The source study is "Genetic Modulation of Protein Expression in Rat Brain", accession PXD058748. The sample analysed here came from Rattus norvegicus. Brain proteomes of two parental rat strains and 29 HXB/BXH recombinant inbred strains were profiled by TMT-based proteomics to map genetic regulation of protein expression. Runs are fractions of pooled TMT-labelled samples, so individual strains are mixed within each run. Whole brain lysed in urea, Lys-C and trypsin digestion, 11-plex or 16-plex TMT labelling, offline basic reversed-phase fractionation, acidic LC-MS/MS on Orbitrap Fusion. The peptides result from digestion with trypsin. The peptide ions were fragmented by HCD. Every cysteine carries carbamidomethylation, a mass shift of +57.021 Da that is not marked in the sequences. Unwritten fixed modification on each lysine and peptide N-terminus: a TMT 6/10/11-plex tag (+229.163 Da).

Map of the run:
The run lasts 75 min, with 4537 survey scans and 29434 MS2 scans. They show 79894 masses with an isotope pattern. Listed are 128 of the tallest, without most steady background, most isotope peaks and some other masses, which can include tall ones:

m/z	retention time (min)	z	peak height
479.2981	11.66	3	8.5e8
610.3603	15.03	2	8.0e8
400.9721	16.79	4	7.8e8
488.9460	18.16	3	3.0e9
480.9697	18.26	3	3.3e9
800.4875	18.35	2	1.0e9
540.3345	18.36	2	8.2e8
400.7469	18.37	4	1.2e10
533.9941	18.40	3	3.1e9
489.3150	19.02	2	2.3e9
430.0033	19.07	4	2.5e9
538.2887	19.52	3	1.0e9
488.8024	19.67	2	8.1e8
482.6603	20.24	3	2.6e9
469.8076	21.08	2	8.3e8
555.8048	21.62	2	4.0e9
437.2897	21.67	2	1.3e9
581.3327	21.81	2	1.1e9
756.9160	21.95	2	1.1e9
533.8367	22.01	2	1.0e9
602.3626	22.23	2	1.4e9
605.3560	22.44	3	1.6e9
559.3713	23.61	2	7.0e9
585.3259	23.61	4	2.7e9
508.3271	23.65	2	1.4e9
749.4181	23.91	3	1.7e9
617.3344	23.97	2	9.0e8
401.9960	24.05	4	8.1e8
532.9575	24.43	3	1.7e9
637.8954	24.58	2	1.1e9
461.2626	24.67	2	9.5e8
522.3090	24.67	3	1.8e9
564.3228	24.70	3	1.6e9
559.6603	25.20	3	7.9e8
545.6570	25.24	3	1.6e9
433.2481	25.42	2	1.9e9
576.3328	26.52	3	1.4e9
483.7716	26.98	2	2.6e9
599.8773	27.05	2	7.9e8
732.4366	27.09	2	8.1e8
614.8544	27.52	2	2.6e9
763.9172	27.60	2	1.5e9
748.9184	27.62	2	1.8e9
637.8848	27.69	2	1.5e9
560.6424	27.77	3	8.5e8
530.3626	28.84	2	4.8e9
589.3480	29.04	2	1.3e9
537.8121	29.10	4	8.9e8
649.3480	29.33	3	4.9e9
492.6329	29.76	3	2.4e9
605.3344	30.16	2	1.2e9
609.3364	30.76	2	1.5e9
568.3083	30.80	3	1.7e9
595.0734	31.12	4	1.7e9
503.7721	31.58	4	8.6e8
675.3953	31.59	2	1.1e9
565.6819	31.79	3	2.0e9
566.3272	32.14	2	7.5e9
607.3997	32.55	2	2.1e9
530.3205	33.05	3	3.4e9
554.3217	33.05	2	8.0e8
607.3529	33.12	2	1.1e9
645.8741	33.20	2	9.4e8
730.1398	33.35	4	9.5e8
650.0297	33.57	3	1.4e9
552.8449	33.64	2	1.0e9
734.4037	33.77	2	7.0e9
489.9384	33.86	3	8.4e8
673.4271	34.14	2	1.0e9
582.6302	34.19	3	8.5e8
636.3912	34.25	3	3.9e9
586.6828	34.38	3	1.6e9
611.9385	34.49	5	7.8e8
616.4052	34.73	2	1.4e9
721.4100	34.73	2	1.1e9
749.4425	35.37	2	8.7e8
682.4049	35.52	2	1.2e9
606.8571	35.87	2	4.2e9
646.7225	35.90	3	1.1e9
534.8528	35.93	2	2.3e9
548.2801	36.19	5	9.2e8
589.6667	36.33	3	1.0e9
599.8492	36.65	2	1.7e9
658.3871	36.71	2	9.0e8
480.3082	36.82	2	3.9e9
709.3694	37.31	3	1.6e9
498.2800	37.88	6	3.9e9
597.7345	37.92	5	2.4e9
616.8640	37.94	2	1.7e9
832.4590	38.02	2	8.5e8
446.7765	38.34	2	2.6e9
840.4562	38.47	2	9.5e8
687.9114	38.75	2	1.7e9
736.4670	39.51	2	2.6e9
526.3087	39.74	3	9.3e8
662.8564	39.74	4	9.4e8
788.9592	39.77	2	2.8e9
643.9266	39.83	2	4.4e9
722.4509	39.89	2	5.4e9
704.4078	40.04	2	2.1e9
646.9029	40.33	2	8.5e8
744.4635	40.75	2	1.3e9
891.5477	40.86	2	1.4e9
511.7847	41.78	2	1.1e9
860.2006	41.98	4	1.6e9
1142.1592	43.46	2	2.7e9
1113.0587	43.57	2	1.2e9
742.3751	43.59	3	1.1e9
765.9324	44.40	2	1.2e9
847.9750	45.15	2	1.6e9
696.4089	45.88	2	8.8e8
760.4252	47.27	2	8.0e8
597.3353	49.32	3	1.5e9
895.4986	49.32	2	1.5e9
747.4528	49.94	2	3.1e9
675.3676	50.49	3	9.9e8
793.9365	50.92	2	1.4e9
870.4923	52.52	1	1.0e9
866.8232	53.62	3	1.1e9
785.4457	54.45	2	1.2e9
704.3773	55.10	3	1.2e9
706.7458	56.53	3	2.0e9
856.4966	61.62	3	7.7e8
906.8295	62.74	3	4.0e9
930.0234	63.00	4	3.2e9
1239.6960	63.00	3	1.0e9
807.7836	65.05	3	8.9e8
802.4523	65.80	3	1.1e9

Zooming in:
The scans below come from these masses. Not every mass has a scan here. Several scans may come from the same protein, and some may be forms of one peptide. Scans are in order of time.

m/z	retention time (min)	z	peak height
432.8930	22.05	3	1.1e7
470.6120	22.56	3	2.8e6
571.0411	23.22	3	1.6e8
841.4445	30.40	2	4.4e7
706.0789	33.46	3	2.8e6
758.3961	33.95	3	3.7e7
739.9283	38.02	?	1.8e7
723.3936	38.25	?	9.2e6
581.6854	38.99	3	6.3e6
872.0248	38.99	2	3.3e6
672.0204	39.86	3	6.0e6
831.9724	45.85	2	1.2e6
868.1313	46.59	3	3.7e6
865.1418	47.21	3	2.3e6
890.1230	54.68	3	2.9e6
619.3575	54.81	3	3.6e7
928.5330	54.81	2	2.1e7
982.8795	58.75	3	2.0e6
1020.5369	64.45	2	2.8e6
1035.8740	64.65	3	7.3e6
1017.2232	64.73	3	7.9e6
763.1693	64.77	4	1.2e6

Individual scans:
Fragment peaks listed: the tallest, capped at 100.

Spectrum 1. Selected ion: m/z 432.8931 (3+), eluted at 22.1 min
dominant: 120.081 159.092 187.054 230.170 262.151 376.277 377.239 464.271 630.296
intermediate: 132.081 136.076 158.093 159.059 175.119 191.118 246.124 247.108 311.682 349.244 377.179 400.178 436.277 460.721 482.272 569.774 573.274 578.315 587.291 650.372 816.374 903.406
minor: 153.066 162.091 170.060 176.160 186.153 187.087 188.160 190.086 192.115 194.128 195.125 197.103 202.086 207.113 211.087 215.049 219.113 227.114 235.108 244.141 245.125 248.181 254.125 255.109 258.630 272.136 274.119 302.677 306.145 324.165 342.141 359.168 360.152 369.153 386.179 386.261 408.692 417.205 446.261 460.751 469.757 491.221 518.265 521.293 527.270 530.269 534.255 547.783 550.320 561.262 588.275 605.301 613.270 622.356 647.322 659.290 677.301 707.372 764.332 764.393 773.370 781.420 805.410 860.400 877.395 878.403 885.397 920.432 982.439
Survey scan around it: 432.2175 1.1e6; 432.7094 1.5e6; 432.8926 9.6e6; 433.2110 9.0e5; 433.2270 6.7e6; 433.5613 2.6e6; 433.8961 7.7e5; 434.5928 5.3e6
Fragment assignments: y_1 175.119; y_2 262.151; y_3 377.179; y_6 647.322; y_6++ 324.165; y_7++ 417.205; y_8 920.432; y_8++ 460.721; b_1 377.239; b_2 464.271; b_4 707.372; b_5 764.393; b_6++ 460.751; b_7++ 518.265; y_1-NH3 158.093; y_2-H2O 244.141; y_2-NH3 245.125; y_3-H2O 359.168; y_3-NH3 360.152; y_4-NH3++ 258.630; y_5-NH3 573.274; y_6-NH3 630.296; y_7-NH3 816.374; y_7-NH3++ 408.692; y_8-NH3 903.406; b_2-H2O 446.261; a_1 349.244; a_2 436.277; a_3 622.356; internal SW-CO 246.124; internal RD 272.136; internal SW 274.119; internal GGRD 386.179; imm F 120.081; imm W 159.092; intact tag 230.170
Rank 1: FSWGGRDSR (confidence 0.99)

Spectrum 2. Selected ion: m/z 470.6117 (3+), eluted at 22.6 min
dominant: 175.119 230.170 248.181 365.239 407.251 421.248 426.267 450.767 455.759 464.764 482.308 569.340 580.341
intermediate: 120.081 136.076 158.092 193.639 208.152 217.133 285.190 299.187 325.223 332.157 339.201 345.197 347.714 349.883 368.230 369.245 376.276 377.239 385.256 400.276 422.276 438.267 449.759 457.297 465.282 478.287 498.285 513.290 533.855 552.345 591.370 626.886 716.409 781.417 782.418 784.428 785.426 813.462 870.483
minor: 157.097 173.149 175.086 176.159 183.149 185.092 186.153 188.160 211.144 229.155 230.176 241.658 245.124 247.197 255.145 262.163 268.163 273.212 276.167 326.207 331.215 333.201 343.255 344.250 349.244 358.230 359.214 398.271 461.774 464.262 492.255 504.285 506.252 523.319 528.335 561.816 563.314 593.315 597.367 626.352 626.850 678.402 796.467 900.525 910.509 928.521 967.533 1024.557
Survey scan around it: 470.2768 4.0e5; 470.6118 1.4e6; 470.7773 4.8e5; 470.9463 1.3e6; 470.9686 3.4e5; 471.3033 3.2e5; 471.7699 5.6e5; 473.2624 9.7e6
Fragment assignments: y_1 175.119; y_3 385.256; y_4 482.308; y_4++ 241.658; y_5 569.340; y_6 716.409; y_7 813.462; y_8 870.483; y_9 967.533; y_10 1024.557; b_1++ 193.639; b_4 597.367; b_4++ 299.187; b_5++ 347.714; b_6++ 421.248; b_7 928.521; b_7++ 464.764; b_8++ 513.290; b_9++ 561.816; y_1-NH3 158.092; y_3-NH3 368.230; y_4-NH3 465.282; y_5-H2O++ 276.167; b_2-NH3 426.267; b_3-NH3 523.319; b_3-NH3++ 262.163; b_4-NH3 580.341; b_5-NH3++ 339.201; b_7-H2O 910.509; b_7-H2O++ 455.759; b_8-H2O++ 504.285; a_7 900.525; internal SP-CO 157.097; internal PL-CO 183.149; internal SP 185.092; internal PL 211.144; internal PFS 332.157; imm F 120.081; intact tag 230.170
Rank 1: RGPGPFSPPLR (confidence 0.99)

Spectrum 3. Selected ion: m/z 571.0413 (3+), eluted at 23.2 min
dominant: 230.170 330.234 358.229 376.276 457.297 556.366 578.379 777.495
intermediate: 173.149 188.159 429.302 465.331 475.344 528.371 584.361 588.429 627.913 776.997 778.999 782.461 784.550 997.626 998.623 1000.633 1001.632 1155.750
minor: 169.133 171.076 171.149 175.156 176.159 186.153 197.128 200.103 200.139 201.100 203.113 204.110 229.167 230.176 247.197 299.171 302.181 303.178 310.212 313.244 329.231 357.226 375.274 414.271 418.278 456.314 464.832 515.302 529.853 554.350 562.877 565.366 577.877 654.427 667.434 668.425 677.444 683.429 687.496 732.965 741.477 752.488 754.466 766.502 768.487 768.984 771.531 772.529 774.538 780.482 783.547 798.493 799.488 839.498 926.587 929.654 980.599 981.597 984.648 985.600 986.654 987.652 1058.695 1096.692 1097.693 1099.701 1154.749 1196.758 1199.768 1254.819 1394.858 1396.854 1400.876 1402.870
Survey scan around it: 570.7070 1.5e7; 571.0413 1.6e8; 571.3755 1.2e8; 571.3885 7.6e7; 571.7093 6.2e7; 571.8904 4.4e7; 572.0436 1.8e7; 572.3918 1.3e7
Fragment assignments: y_1 376.276; y_2 475.344; y_4 929.654; y_4++ 465.331; y_5 1058.695; y_5++ 529.853; y_6 1155.750; y_6++ 578.379; y_7 1254.819; y_7++ 627.913; y_8++ 677.444; b_1 358.229; b_2 457.297; b_3 556.366; b_5 782.461; b_8++ 668.425; a_1 330.234; a_2 429.302; a_3 528.371; a_5 754.466; p-NH3+++ 565.366; internal VP-CO 169.133; internal VP 197.128; internal PEK 584.361; internal VPEK 683.429; internal PEKPV 780.482; intact tag 230.170
Rank 1: QVVPEKPVK (confidence 0.99)

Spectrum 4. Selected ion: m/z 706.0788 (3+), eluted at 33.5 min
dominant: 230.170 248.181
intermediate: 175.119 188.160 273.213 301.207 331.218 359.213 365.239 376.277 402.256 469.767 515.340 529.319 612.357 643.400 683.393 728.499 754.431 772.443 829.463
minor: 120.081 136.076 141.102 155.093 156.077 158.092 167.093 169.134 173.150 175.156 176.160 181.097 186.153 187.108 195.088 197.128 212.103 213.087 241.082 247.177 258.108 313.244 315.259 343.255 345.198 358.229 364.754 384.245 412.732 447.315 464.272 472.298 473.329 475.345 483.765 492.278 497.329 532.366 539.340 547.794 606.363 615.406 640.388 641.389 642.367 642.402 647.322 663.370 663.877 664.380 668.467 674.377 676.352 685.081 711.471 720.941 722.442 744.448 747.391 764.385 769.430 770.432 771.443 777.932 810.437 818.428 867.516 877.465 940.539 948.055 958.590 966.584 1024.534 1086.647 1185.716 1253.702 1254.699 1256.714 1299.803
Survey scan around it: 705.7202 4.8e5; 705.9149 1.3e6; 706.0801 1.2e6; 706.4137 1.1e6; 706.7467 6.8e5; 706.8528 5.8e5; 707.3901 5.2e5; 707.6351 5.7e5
Fragment assignments: y_1 175.119; y_4 728.499; y_4++ 364.754; y_6 958.590; y_7 1086.647; y_8 1185.716; y_11++ 720.941; b_1 301.207; b_4 676.352; b_5 747.391; b_6 818.428; y_1-NH3 158.092; y_4-NH3 711.471; y_9-NH3++ 641.389; b_2-CH4SO 384.245; b_3-CH4SO 497.329; b_4-CH4SO 612.357; b_5-CH4SO 683.393; b_6-CH4SO 754.431; b_7-CH4SO 867.516; b_8-CH4SO 966.584; a_1 273.213; intact tag 230.170
Rank 1: AM[Oxidation]LDAALVQTEPVKR (confidence 0.90)
Another precursor seems to contribute: ELGLETYK, 2+, precursor 705.92. Ions: y_1 376.277; b_2 472.298; b_3 529.319; y_2 539.340; y_3 640.388; b_4 642.402; y_4 769.430; b_5 771.443

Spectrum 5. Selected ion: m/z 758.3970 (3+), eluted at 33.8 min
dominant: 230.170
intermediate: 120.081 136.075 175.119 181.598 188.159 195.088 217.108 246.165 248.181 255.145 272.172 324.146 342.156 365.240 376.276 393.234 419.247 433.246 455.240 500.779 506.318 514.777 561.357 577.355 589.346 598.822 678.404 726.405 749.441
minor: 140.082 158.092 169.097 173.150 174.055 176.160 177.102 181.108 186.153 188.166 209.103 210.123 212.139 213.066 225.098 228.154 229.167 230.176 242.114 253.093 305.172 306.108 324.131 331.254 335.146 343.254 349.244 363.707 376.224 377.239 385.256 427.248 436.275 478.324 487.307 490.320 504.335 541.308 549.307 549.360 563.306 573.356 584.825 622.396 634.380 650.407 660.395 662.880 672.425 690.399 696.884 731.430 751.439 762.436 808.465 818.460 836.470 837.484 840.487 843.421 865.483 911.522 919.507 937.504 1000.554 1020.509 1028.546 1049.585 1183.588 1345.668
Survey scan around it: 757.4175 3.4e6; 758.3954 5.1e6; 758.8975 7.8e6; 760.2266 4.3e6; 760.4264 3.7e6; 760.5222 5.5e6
Fragment assignments: y_1 175.119; y_2 272.172; y_3 385.256; y_5 589.346; y_6 726.405; y_6++ 363.707; b_1 393.234; b_2 506.318; b_3 577.355; b_4 678.404; b_5 749.441; b_6 836.470; b_9 1183.588; y_1-NH3 158.092; y_2-NH3 255.145; y_7-NH3 865.483; y_7-NH3++ 433.246; b_4-H2O 660.395; b_5-H2O 731.430; b_6-H2O 818.460; b_7-H2O 919.507; a_1 365.240; a_2 478.324; a_3 549.360; a_4 650.407; internal DHA 324.131; internal HGF 342.156; internal HGFL 455.240; imm F 120.081; imm Y 136.075; intact tag 230.170
Rank 1: YLATASTMDHARHGFLPR (confidence 0.99)

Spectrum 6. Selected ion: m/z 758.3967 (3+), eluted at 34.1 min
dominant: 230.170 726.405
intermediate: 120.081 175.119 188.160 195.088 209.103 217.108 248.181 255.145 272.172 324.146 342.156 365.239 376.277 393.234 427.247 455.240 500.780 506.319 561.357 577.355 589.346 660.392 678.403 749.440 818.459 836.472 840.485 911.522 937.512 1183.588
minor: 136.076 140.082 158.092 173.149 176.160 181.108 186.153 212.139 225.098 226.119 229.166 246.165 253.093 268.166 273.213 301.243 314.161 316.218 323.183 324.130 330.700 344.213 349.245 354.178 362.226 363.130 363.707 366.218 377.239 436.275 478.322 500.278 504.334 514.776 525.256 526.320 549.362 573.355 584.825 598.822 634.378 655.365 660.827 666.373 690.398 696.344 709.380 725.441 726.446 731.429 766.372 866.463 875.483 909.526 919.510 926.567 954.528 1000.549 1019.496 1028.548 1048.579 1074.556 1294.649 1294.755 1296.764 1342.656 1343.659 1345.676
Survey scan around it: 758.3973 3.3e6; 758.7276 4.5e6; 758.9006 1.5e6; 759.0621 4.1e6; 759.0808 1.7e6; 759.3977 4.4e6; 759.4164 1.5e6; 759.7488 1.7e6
Same precursor as scan 5 and at about the same time. Shared peaks include that scan's b_5, b_6, b_9, y_1, y_2, y_5, y_6 and y_6++.
Fragment assignments: y_1 175.119; y_2 272.172; y_5 589.346; y_6 726.405; y_6++ 363.707; b_1 393.234; b_2 506.319; b_3 577.355; b_4 678.403; b_5 749.440; b_6 836.472; b_7 937.512; b_9 1183.588; b_10++ 660.827; b_11++ 696.344; y_1-NH3 158.092; y_2-NH3 255.145; y_6-NH3 709.380; b_4-H2O 660.392; b_5-H2O 731.429; b_6-H2O 818.459; b_7-H2O 919.510; a_1 365.239; a_2 478.322; a_3 549.362; a_7 909.526; internal HA-CO 181.108; internal HG 195.088; internal HA 209.103; internal DH-CO 225.098; internal DH 253.093; internal DHA 324.130; internal HGF 342.156; internal HGFL 455.240; imm F 120.081; imm Y 136.076; intact tag 230.170
Rank 1: YLATASTMDHARHGFLPR (confidence 0.99)

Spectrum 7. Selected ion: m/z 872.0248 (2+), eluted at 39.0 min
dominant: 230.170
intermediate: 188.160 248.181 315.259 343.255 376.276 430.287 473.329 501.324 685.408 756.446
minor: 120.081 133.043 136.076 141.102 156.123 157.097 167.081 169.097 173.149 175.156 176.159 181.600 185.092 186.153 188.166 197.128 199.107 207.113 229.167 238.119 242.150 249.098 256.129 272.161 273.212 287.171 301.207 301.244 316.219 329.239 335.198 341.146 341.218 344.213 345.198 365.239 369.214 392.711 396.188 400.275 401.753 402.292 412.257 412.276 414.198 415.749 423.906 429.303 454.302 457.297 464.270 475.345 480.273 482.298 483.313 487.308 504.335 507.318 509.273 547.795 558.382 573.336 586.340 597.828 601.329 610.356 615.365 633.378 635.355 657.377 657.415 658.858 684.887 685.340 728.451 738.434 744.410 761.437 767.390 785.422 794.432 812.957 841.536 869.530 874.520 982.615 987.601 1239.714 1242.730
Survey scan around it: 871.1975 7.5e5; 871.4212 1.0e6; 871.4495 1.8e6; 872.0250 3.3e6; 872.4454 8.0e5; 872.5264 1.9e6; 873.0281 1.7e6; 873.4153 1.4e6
Fragment assignments: y_1 376.276; y_2 504.335; y_3 633.378; y_4 761.437; y_5 874.520; y_6 987.601; y_8++ 573.336; y_9 1242.730; b_1 343.255; b_2 430.287; b_3 501.324; b_5 685.408; b_6 756.446; b_7 869.530; b_8 982.615; b_10 1239.714; y_2-NH3 487.308; y_3-H2O 615.365; y_4-NH3 744.410; b_2-H2O 412.276; b_3-H2O 483.313; b_6-H2O 738.434; a_1 315.259; a_2 402.292; a_3 473.329; a_5 657.415; a_6 728.451; a_7 841.536; internal SAP-H2O 238.119; internal SAP 256.129; internal SAL 272.161; internal PSAL 369.214; internal PSALL 482.298; internal PSALLQ 610.356; intact tag 230.170
Rank 1: LSAPSALLQEQK (confidence 0.99)

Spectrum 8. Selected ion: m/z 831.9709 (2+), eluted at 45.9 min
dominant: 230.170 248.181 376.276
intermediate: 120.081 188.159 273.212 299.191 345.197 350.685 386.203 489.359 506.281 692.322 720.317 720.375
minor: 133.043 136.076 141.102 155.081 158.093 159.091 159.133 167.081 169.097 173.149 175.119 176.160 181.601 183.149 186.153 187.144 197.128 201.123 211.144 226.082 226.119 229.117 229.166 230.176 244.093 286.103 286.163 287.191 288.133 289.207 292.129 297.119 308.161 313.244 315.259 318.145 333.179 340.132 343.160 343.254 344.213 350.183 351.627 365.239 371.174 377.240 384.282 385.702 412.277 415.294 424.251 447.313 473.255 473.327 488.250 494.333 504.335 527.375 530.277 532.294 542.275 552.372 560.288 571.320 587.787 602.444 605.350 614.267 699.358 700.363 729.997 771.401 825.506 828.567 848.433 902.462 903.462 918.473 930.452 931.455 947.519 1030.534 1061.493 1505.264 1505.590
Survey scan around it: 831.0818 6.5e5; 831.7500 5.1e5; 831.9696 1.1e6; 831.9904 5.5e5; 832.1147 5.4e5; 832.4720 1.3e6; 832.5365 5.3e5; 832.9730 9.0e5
Fragment assignments: y_1 376.276; y_2 489.359; y_3 602.444; b_1 345.197; b_2 473.255; b_3 560.288; b_4 720.317; b_6 930.452; b_7 1061.493; b_3-H2O 542.275; a_3 532.294; a_4 692.322; a_6 902.462; imm C(cam) 133.043; intact tag 230.170; b_6 isotope 931.455
Rank 1: DQSCPLMLLK (confidence 0.99)

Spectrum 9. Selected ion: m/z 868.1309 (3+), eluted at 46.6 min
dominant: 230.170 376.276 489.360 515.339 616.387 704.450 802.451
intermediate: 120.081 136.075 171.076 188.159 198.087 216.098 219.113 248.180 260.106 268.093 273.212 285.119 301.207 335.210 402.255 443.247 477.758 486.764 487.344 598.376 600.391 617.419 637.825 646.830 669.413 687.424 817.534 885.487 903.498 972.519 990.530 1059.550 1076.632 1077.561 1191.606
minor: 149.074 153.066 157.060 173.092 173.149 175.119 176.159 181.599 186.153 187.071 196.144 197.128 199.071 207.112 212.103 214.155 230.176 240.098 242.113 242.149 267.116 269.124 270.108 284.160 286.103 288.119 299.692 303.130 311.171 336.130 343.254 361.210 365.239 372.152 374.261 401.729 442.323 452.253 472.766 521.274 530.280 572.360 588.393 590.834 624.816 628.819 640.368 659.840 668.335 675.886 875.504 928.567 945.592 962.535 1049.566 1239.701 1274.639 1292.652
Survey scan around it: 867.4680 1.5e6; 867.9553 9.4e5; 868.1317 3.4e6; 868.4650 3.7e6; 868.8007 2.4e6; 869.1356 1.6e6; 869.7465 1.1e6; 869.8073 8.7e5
Fragment assignments: y_1 376.276; y_2 489.360; y_3 617.419; y_4 704.450; y_5 817.534; y_6 945.592; y_7 1076.632; y_8 1239.701; b_1 301.207; b_2 402.255; b_3 515.339; b_4 616.387; b_5 687.424; b_6 802.451; b_7 903.498; b_8 990.530; b_9 1077.561; b_10 1191.606; b_11 1292.652; y_3-NH3 600.391; y_6-NH3 928.567; b_4-H2O 598.376; b_5-H2O 669.413; b_7-H2O 885.487; b_8-H2O 972.519; b_9-H2O 1059.550; b_11-H2O 1274.639; a_1 273.212; a_2 374.261; a_3 487.344; a_4 588.393; a_7 875.504; a_8 962.535; a_9 1049.566; internal TA 173.092; internal AD 187.071; internal NT-H2O 198.087; internal QL-CO 214.155; internal NT 216.098; internal QL 242.149; internal MQ 260.106; internal TAD-H2O 270.108; internal SNT-H2O 285.119; internal TAD 288.119; internal SNT 303.130; imm Y 136.075; intact tag 230.170
Rank 1: ATLTADTSSNTAYMQLSQLK (confidence 0.99)

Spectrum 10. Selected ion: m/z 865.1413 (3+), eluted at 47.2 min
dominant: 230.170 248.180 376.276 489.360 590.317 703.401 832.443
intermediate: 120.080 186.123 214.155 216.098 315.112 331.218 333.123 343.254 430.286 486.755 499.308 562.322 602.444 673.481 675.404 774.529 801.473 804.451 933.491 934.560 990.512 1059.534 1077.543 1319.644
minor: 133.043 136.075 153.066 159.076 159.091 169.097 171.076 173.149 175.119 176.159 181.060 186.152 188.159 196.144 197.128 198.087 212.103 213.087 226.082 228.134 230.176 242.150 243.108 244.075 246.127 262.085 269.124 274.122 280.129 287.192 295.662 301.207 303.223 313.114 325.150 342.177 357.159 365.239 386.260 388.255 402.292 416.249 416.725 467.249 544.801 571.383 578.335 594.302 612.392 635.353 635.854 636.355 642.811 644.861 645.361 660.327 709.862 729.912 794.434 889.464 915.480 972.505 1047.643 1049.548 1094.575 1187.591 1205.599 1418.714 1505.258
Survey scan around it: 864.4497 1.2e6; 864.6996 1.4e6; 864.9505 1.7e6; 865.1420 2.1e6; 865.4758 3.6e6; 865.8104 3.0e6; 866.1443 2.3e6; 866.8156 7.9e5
Fragment assignments: y_1 376.276; y_2 489.360; y_3 602.444; y_4 673.481; y_5 774.529; y_6 934.560; y_7 1047.643; b_1 331.218; b_2 430.286; b_3 590.317; b_4 703.401; b_5 832.443; b_6 933.491; b_7 990.512; b_8 1077.543; b_9 1205.599; b_10 1319.644; b_11 1418.714; b_6-H2O 915.480; b_7-H2O 972.505; b_8-H2O 1059.534; b_9-H2O 1187.591; a_1 303.223; a_2 402.292; a_3 562.322; a_4 675.404; a_5 804.451; a_8 1049.548; internal TG 159.076; internal SQ-H2O 198.087; internal QL-CO 214.155; internal SQ 216.098; internal VQ 228.134; internal QL 242.150; internal QN 243.108; internal CT-H2O 244.075; internal CL-CO 246.127; internal CT 262.085; internal CL 274.122; internal CTA-H2O 315.112; internal CTA 333.123; internal QNV 342.177; imm C(cam) 133.043; intact tag 230.170
Rank 1: TVCLETGSQNVQLCTAILK (confidence 0.99)

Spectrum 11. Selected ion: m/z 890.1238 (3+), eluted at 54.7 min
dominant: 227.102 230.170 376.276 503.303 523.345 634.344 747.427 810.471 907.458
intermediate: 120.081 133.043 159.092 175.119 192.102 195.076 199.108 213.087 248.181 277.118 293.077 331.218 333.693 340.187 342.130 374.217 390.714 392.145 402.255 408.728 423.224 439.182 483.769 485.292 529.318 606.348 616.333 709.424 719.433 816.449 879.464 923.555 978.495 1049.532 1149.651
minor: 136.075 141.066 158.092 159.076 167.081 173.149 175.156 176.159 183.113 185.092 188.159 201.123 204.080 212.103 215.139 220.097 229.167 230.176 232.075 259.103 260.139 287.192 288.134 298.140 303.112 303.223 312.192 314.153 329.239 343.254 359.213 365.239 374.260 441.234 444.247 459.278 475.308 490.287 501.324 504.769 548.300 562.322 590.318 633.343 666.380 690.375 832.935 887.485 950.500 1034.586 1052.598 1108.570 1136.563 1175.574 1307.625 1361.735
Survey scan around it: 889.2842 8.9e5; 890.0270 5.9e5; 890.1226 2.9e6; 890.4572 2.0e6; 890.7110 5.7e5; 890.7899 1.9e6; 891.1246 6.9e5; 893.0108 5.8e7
Fragment assignments: y_1 376.276; y_2 523.345; y_3 709.424; y_4 810.471; y_5 923.555; y_6 1052.598; y_7 1149.651; y_9 1361.735; b_1 331.218; b_2 402.255; b_3 503.303; b_4 634.344; b_5 747.427; b_6 907.458; b_7 978.495; b_8 1049.532; b_9 1136.563; b_11 1307.625; y_6-H2O 1034.586; b_3-H2O 485.292; b_4-H2O 616.333; b_10-H2O 1175.574; a_1 303.223; a_2 374.260; a_3 475.308; a_4 606.348; a_5 719.433; a_6 879.464; a_7 950.500; a_9 1108.570; internal AS-H2O 141.066; internal AS 159.076; internal PD-CO 185.092; internal PE-CO 199.108; internal CA-CO 204.080; internal NP 212.103; internal PD 213.087; internal IT 215.139; internal PE 227.102; internal CA 232.075; internal SGN 259.103; internal TW-CO 260.139; internal TW 288.134; internal CAA 303.112; internal PEI 340.187; internal DPE 342.130; internal PDPE 439.182; internal PEIT 441.234; imm F 120.081; imm C(cam) 133.043; imm W 159.092; intact tag 230.170
Rank 1: TATMLCAASGNPDPEITWFK (confidence 0.99)

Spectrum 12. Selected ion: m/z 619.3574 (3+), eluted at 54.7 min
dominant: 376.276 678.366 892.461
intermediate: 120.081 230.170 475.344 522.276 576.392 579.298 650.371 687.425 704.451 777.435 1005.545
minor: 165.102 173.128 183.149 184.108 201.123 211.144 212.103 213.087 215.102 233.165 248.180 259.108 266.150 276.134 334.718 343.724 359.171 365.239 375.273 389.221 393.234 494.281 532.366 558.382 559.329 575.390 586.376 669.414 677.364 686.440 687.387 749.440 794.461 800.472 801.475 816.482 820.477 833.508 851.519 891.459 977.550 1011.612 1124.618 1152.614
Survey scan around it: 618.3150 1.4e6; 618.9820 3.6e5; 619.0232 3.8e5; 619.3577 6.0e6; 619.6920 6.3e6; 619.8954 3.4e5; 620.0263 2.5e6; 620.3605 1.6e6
Fragment assignments: y_1 376.276; y_2 475.344; y_3 576.392; y_4 704.451; y_5 851.519; b_1 393.234; b_2 522.276; b_3 579.298; b_4 678.366; b_5 777.435; b_6 892.461; b_7 1005.545; b_8 1152.614; y_3-H2O 558.382; y_4-H2O 686.440; y_4-NH3 687.425; y_4-H2O++ 343.724; y_5-H2O 833.508; a_1 365.239; a_2 494.281; a_4 650.371; a_5 749.440; a_7 977.550; a_8 1124.618; internal TV-CO 173.128; internal TV 201.123; internal VD 215.102; internal FQ 276.134; internal IFQ 389.221; imm F 120.081; intact tag 230.170
Rank 1: YEGVVDIFQTVK (confidence 0.99)

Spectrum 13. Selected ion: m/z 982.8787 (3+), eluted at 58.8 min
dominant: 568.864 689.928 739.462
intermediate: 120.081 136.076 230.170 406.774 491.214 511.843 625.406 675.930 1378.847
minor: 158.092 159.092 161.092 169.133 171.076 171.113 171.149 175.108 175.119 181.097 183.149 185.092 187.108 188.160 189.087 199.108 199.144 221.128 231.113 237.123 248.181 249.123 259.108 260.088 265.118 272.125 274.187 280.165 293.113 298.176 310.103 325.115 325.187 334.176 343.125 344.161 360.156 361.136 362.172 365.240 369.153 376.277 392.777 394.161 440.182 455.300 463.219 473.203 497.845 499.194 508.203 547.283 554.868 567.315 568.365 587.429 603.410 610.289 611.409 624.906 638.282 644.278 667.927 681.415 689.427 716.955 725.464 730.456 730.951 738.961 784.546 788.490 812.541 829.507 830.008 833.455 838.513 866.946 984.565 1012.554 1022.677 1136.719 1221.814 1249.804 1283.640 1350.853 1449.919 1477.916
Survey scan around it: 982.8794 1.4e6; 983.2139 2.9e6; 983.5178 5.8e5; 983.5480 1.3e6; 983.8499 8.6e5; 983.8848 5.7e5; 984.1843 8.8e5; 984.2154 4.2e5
Fragment assignments: y_2 175.108; b_1 587.429; b_4 812.541; b_4++ 406.774; b_5++ 455.300; b_6 1022.677; b_6++ 511.843; b_7 1136.719; b_7++ 568.864; b_8 1249.804; b_8++ 625.406; b_9 1378.847; b_9++ 689.928; b_10 1477.916; b_10++ 739.462; b_12++ 838.513; b_14++ 984.565; b_9-NH3++ 681.415; b_10-H2O++ 730.456; b_10-NH3++ 730.951; b_12-H2O++ 829.507; a_4 784.546; a_8 1221.814; a_9 1350.853; a_10 1449.919; internal TS-CO 161.092; internal TS-H2O 171.076; internal PT-CO 171.113; internal VV-CO 171.149; internal PT-H2O 181.097; internal TS 189.087; internal PT 199.108; internal VV 199.144; internal FT-CO 221.128; internal FT-H2O 231.113; internal TY-CO 237.123; internal FT 249.123; internal SGD 260.088; internal TY 265.118; internal GDV 272.125; internal VPT-H2O 280.165; internal YE 293.113; internal VPT 298.176; internal PLN 325.187; internal PTY-H2O 344.161; internal TSGD 361.136; internal PTY 362.172; internal TYE 394.161; internal YEF 440.182; internal PTYE 491.214; internal PLNLE 567.315; internal PTYEF 638.282; imm F 120.081; imm Y 136.076; intact tag 230.170; b_12-H2O++ isotope 830.008
Rank 1: KGPAPLNLEVPTYEFTSGDVVVVG (confidence 0.90)

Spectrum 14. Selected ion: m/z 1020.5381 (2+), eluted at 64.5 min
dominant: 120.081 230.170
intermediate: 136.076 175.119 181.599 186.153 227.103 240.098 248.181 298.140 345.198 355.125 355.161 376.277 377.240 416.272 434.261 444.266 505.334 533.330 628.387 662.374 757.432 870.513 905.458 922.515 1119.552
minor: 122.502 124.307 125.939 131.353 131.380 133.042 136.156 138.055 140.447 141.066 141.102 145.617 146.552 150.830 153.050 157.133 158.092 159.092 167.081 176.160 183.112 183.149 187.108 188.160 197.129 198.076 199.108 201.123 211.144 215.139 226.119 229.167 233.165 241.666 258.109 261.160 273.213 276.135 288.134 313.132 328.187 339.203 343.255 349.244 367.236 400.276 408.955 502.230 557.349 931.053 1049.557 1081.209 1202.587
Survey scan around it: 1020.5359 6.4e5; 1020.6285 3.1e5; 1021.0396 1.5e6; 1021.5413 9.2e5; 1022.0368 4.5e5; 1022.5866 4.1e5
Fragment assignments: y_1 175.119; b_1 345.198; b_2 444.266; b_3 557.349; b_4 628.387; b_5 757.432; b_6 870.513; y_1-NH3 158.092; a_2 416.272; internal PEQ 355.161; internal PEQF 502.230; imm F 120.081; imm Y 136.076; intact tag 230.170
Rank 1: DVLAEIPEQFLSYMR (confidence 0.99)

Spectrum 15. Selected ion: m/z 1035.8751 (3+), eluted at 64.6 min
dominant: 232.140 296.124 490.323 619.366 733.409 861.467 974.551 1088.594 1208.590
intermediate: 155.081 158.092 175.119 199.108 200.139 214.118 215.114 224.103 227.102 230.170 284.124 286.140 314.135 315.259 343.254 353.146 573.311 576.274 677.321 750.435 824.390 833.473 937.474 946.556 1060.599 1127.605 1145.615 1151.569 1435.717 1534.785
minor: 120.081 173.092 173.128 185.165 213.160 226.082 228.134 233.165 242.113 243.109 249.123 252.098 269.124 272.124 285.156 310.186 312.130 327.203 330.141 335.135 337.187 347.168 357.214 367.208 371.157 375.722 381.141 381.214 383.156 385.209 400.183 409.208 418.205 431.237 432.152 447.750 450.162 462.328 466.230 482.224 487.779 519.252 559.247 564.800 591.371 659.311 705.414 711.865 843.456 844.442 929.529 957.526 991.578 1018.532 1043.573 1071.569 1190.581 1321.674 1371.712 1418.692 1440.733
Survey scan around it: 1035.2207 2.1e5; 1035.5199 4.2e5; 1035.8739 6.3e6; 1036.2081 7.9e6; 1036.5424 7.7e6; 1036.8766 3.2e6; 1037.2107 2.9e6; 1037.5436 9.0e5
Fragment assignments: y_1 175.119; y_2 232.140; y_3 347.168; y_4 418.205; y_5 519.252; y_6 576.274; y_7 677.321; y_8 824.390; y_9 937.474; y_11 1151.569; y_12 1208.590; y_13 1321.674; y_14 1435.717; y_15 1534.785; b_1 343.254; b_2 490.323; b_3 619.366; b_4 733.409; b_5 861.467; b_6 974.551; b_7 1088.594; b_8 1145.615; b_10 1371.712; y_1-NH3 158.092; y_2-NH3 215.114; y_3-NH3 330.141; y_6-NH3 559.247; y_7-H2O 659.311; y_10-H2O 1018.532; y_12-H2O 1190.581; y_14-NH3 1418.692; b_5-H2O 843.456; b_5-NH3 844.442; b_6-NH3 957.526; b_7-NH3 1071.569; b_8-H2O 1127.605; b_11-H2O 1440.733; a_1 315.259; a_2 462.328; a_3 591.371; a_4 705.414; a_5 833.473; a_6 946.556; a_7 1060.599; internal GP 155.081; internal TA 173.092; internal IV-CO 185.165; internal PE-CO 199.108; internal LN-CO 200.139; internal IV 213.160; internal VN 214.118; internal PE 227.102; internal LN 228.134; internal NQ 243.109; internal FT 249.123; internal NGP 269.124; internal GDV 272.124; internal GPE 284.124; internal LNG 285.156; internal IGD 286.140; internal PES-H2O 296.124; internal PES 314.135; internal IVN 327.203; internal GPES 371.157; internal IGDV 385.209; internal NIGD 400.183; imm F 120.081; intact tag 230.170
Rank 1: LFENQLNGPESIVNIGDVLFTGTADGR (confidence 0.99)

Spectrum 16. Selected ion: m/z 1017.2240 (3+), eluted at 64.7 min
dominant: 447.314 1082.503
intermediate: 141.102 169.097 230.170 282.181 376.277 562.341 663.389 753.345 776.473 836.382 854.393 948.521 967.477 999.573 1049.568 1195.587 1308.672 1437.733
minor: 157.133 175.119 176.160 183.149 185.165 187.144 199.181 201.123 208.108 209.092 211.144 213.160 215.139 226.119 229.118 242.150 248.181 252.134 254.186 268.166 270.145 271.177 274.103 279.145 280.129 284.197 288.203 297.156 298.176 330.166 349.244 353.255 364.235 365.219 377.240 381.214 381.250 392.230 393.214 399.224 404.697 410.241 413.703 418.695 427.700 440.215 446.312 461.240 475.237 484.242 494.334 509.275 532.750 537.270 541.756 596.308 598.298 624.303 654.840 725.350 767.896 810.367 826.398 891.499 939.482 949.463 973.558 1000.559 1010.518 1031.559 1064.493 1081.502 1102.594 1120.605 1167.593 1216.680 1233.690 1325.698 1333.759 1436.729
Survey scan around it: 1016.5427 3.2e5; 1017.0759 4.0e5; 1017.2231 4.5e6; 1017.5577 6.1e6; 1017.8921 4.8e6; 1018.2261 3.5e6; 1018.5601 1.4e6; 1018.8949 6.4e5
Fragment assignments: y_1 376.277; y_2 447.314; y_3 562.341; y_4 663.389; y_5 776.473; y_6 891.499; y_7 948.521; y_8 1049.568; y_9 1120.605; y_10 1233.690; b_1 377.240; b_2 537.270; b_3 624.303; b_4 753.345; b_5 854.393; b_6 967.477; b_7 1082.503; b_8 1195.587; b_9 1308.672; b_10 1436.729; y_8-H2O 1031.559; y_9-H2O 1102.594; b_5-H2O 836.382; b_6-H2O 949.463; b_7-H2O 1064.493; a_1 349.244; a_2 509.275; a_3 596.308; a_4 725.350; a_5 826.398; a_6 939.482; a_8 1167.593; internal PA-CO 141.102; internal PA 169.097; internal LV-CO 185.165; internal TI-CO 187.144; internal ID-CO 201.123; internal LV 213.160; internal TI 215.139; internal QP 226.119; internal ID 229.118; internal IQ 242.150; internal TGD 274.103; internal PAL 282.181; internal ALV 284.197; internal QPA 297.156; internal TID 330.166; internal PALV 381.250; internal IQPA 410.241; internal PALVL 494.334; intact tag 230.170; b_10 isotope 1437.733
Rank 1: FCSETIDIIQPALVLATGDLTDAK (confidence 0.99)

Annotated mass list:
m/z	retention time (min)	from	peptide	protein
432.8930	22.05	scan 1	FSWGGRDSR	a variant or close relative of Mbp
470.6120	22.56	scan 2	RGPGPFSPPLR	Ptprs
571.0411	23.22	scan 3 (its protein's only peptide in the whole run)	QVVPEKPVK	Sub1 (rests on one peptide)
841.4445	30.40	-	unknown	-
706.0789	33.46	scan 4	AM[Oxidation]LDAALVQTEPVKR	Plekha5
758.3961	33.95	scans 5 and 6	YLATASTMDHARHGFLPR	Mbp
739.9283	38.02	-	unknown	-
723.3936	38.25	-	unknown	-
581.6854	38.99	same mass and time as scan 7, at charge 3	LSAPSALLQEQK	Sorbs1
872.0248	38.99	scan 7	LSAPSALLQEQK	Sorbs1
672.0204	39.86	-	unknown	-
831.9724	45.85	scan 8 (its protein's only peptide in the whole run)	DQSCPLMLLK	Atp23 (rests on one peptide)
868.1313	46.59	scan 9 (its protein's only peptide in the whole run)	ATLTADTSSNTAYMQLSQLK	RCG21088 (A6KDI4) (rests on one peptide)
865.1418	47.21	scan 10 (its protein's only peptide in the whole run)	TVCLETGSQNVQLCTAILK	Slc10a4 (rests on one peptide)
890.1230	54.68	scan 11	TATMLCAASGNPDPEITWFK	Ptprs
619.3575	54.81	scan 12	YEGVVDIFQTVK	Ptprs
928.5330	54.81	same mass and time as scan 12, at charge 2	YEGVVDIFQTVK	Ptprs
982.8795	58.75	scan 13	KGPAPLNLEVPTYEFTSGDVVVVG	Uqcrfs1
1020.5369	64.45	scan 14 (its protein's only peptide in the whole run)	DVLAEIPEQFLSYMR	Cpne8 (rests on one peptide)
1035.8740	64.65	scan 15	LFENQLNGPESIVNIGDVLFTGTADGR	Apmap
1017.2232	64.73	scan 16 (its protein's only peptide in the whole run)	FCSETIDIIQPALVLATGDLTDAK	Tmem62 (rests on one peptide)
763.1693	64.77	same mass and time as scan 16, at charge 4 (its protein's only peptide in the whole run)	FCSETIDIIQPALVLATGDLTDAK	Tmem62 (rests on one peptide)

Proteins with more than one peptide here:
- Scans 1, 5 and 6: 2 peptides of Myelin basic protein (Mbp, P02688) or of its close relatives.
- Scans 2, 11 and 12: 3 peptides of Receptor-type tyrosine-protein phosphatase S (Ptprs, Q64605). These scans cover residues 151-170, 992-1002 and 1861-1872 of its 1907 residues.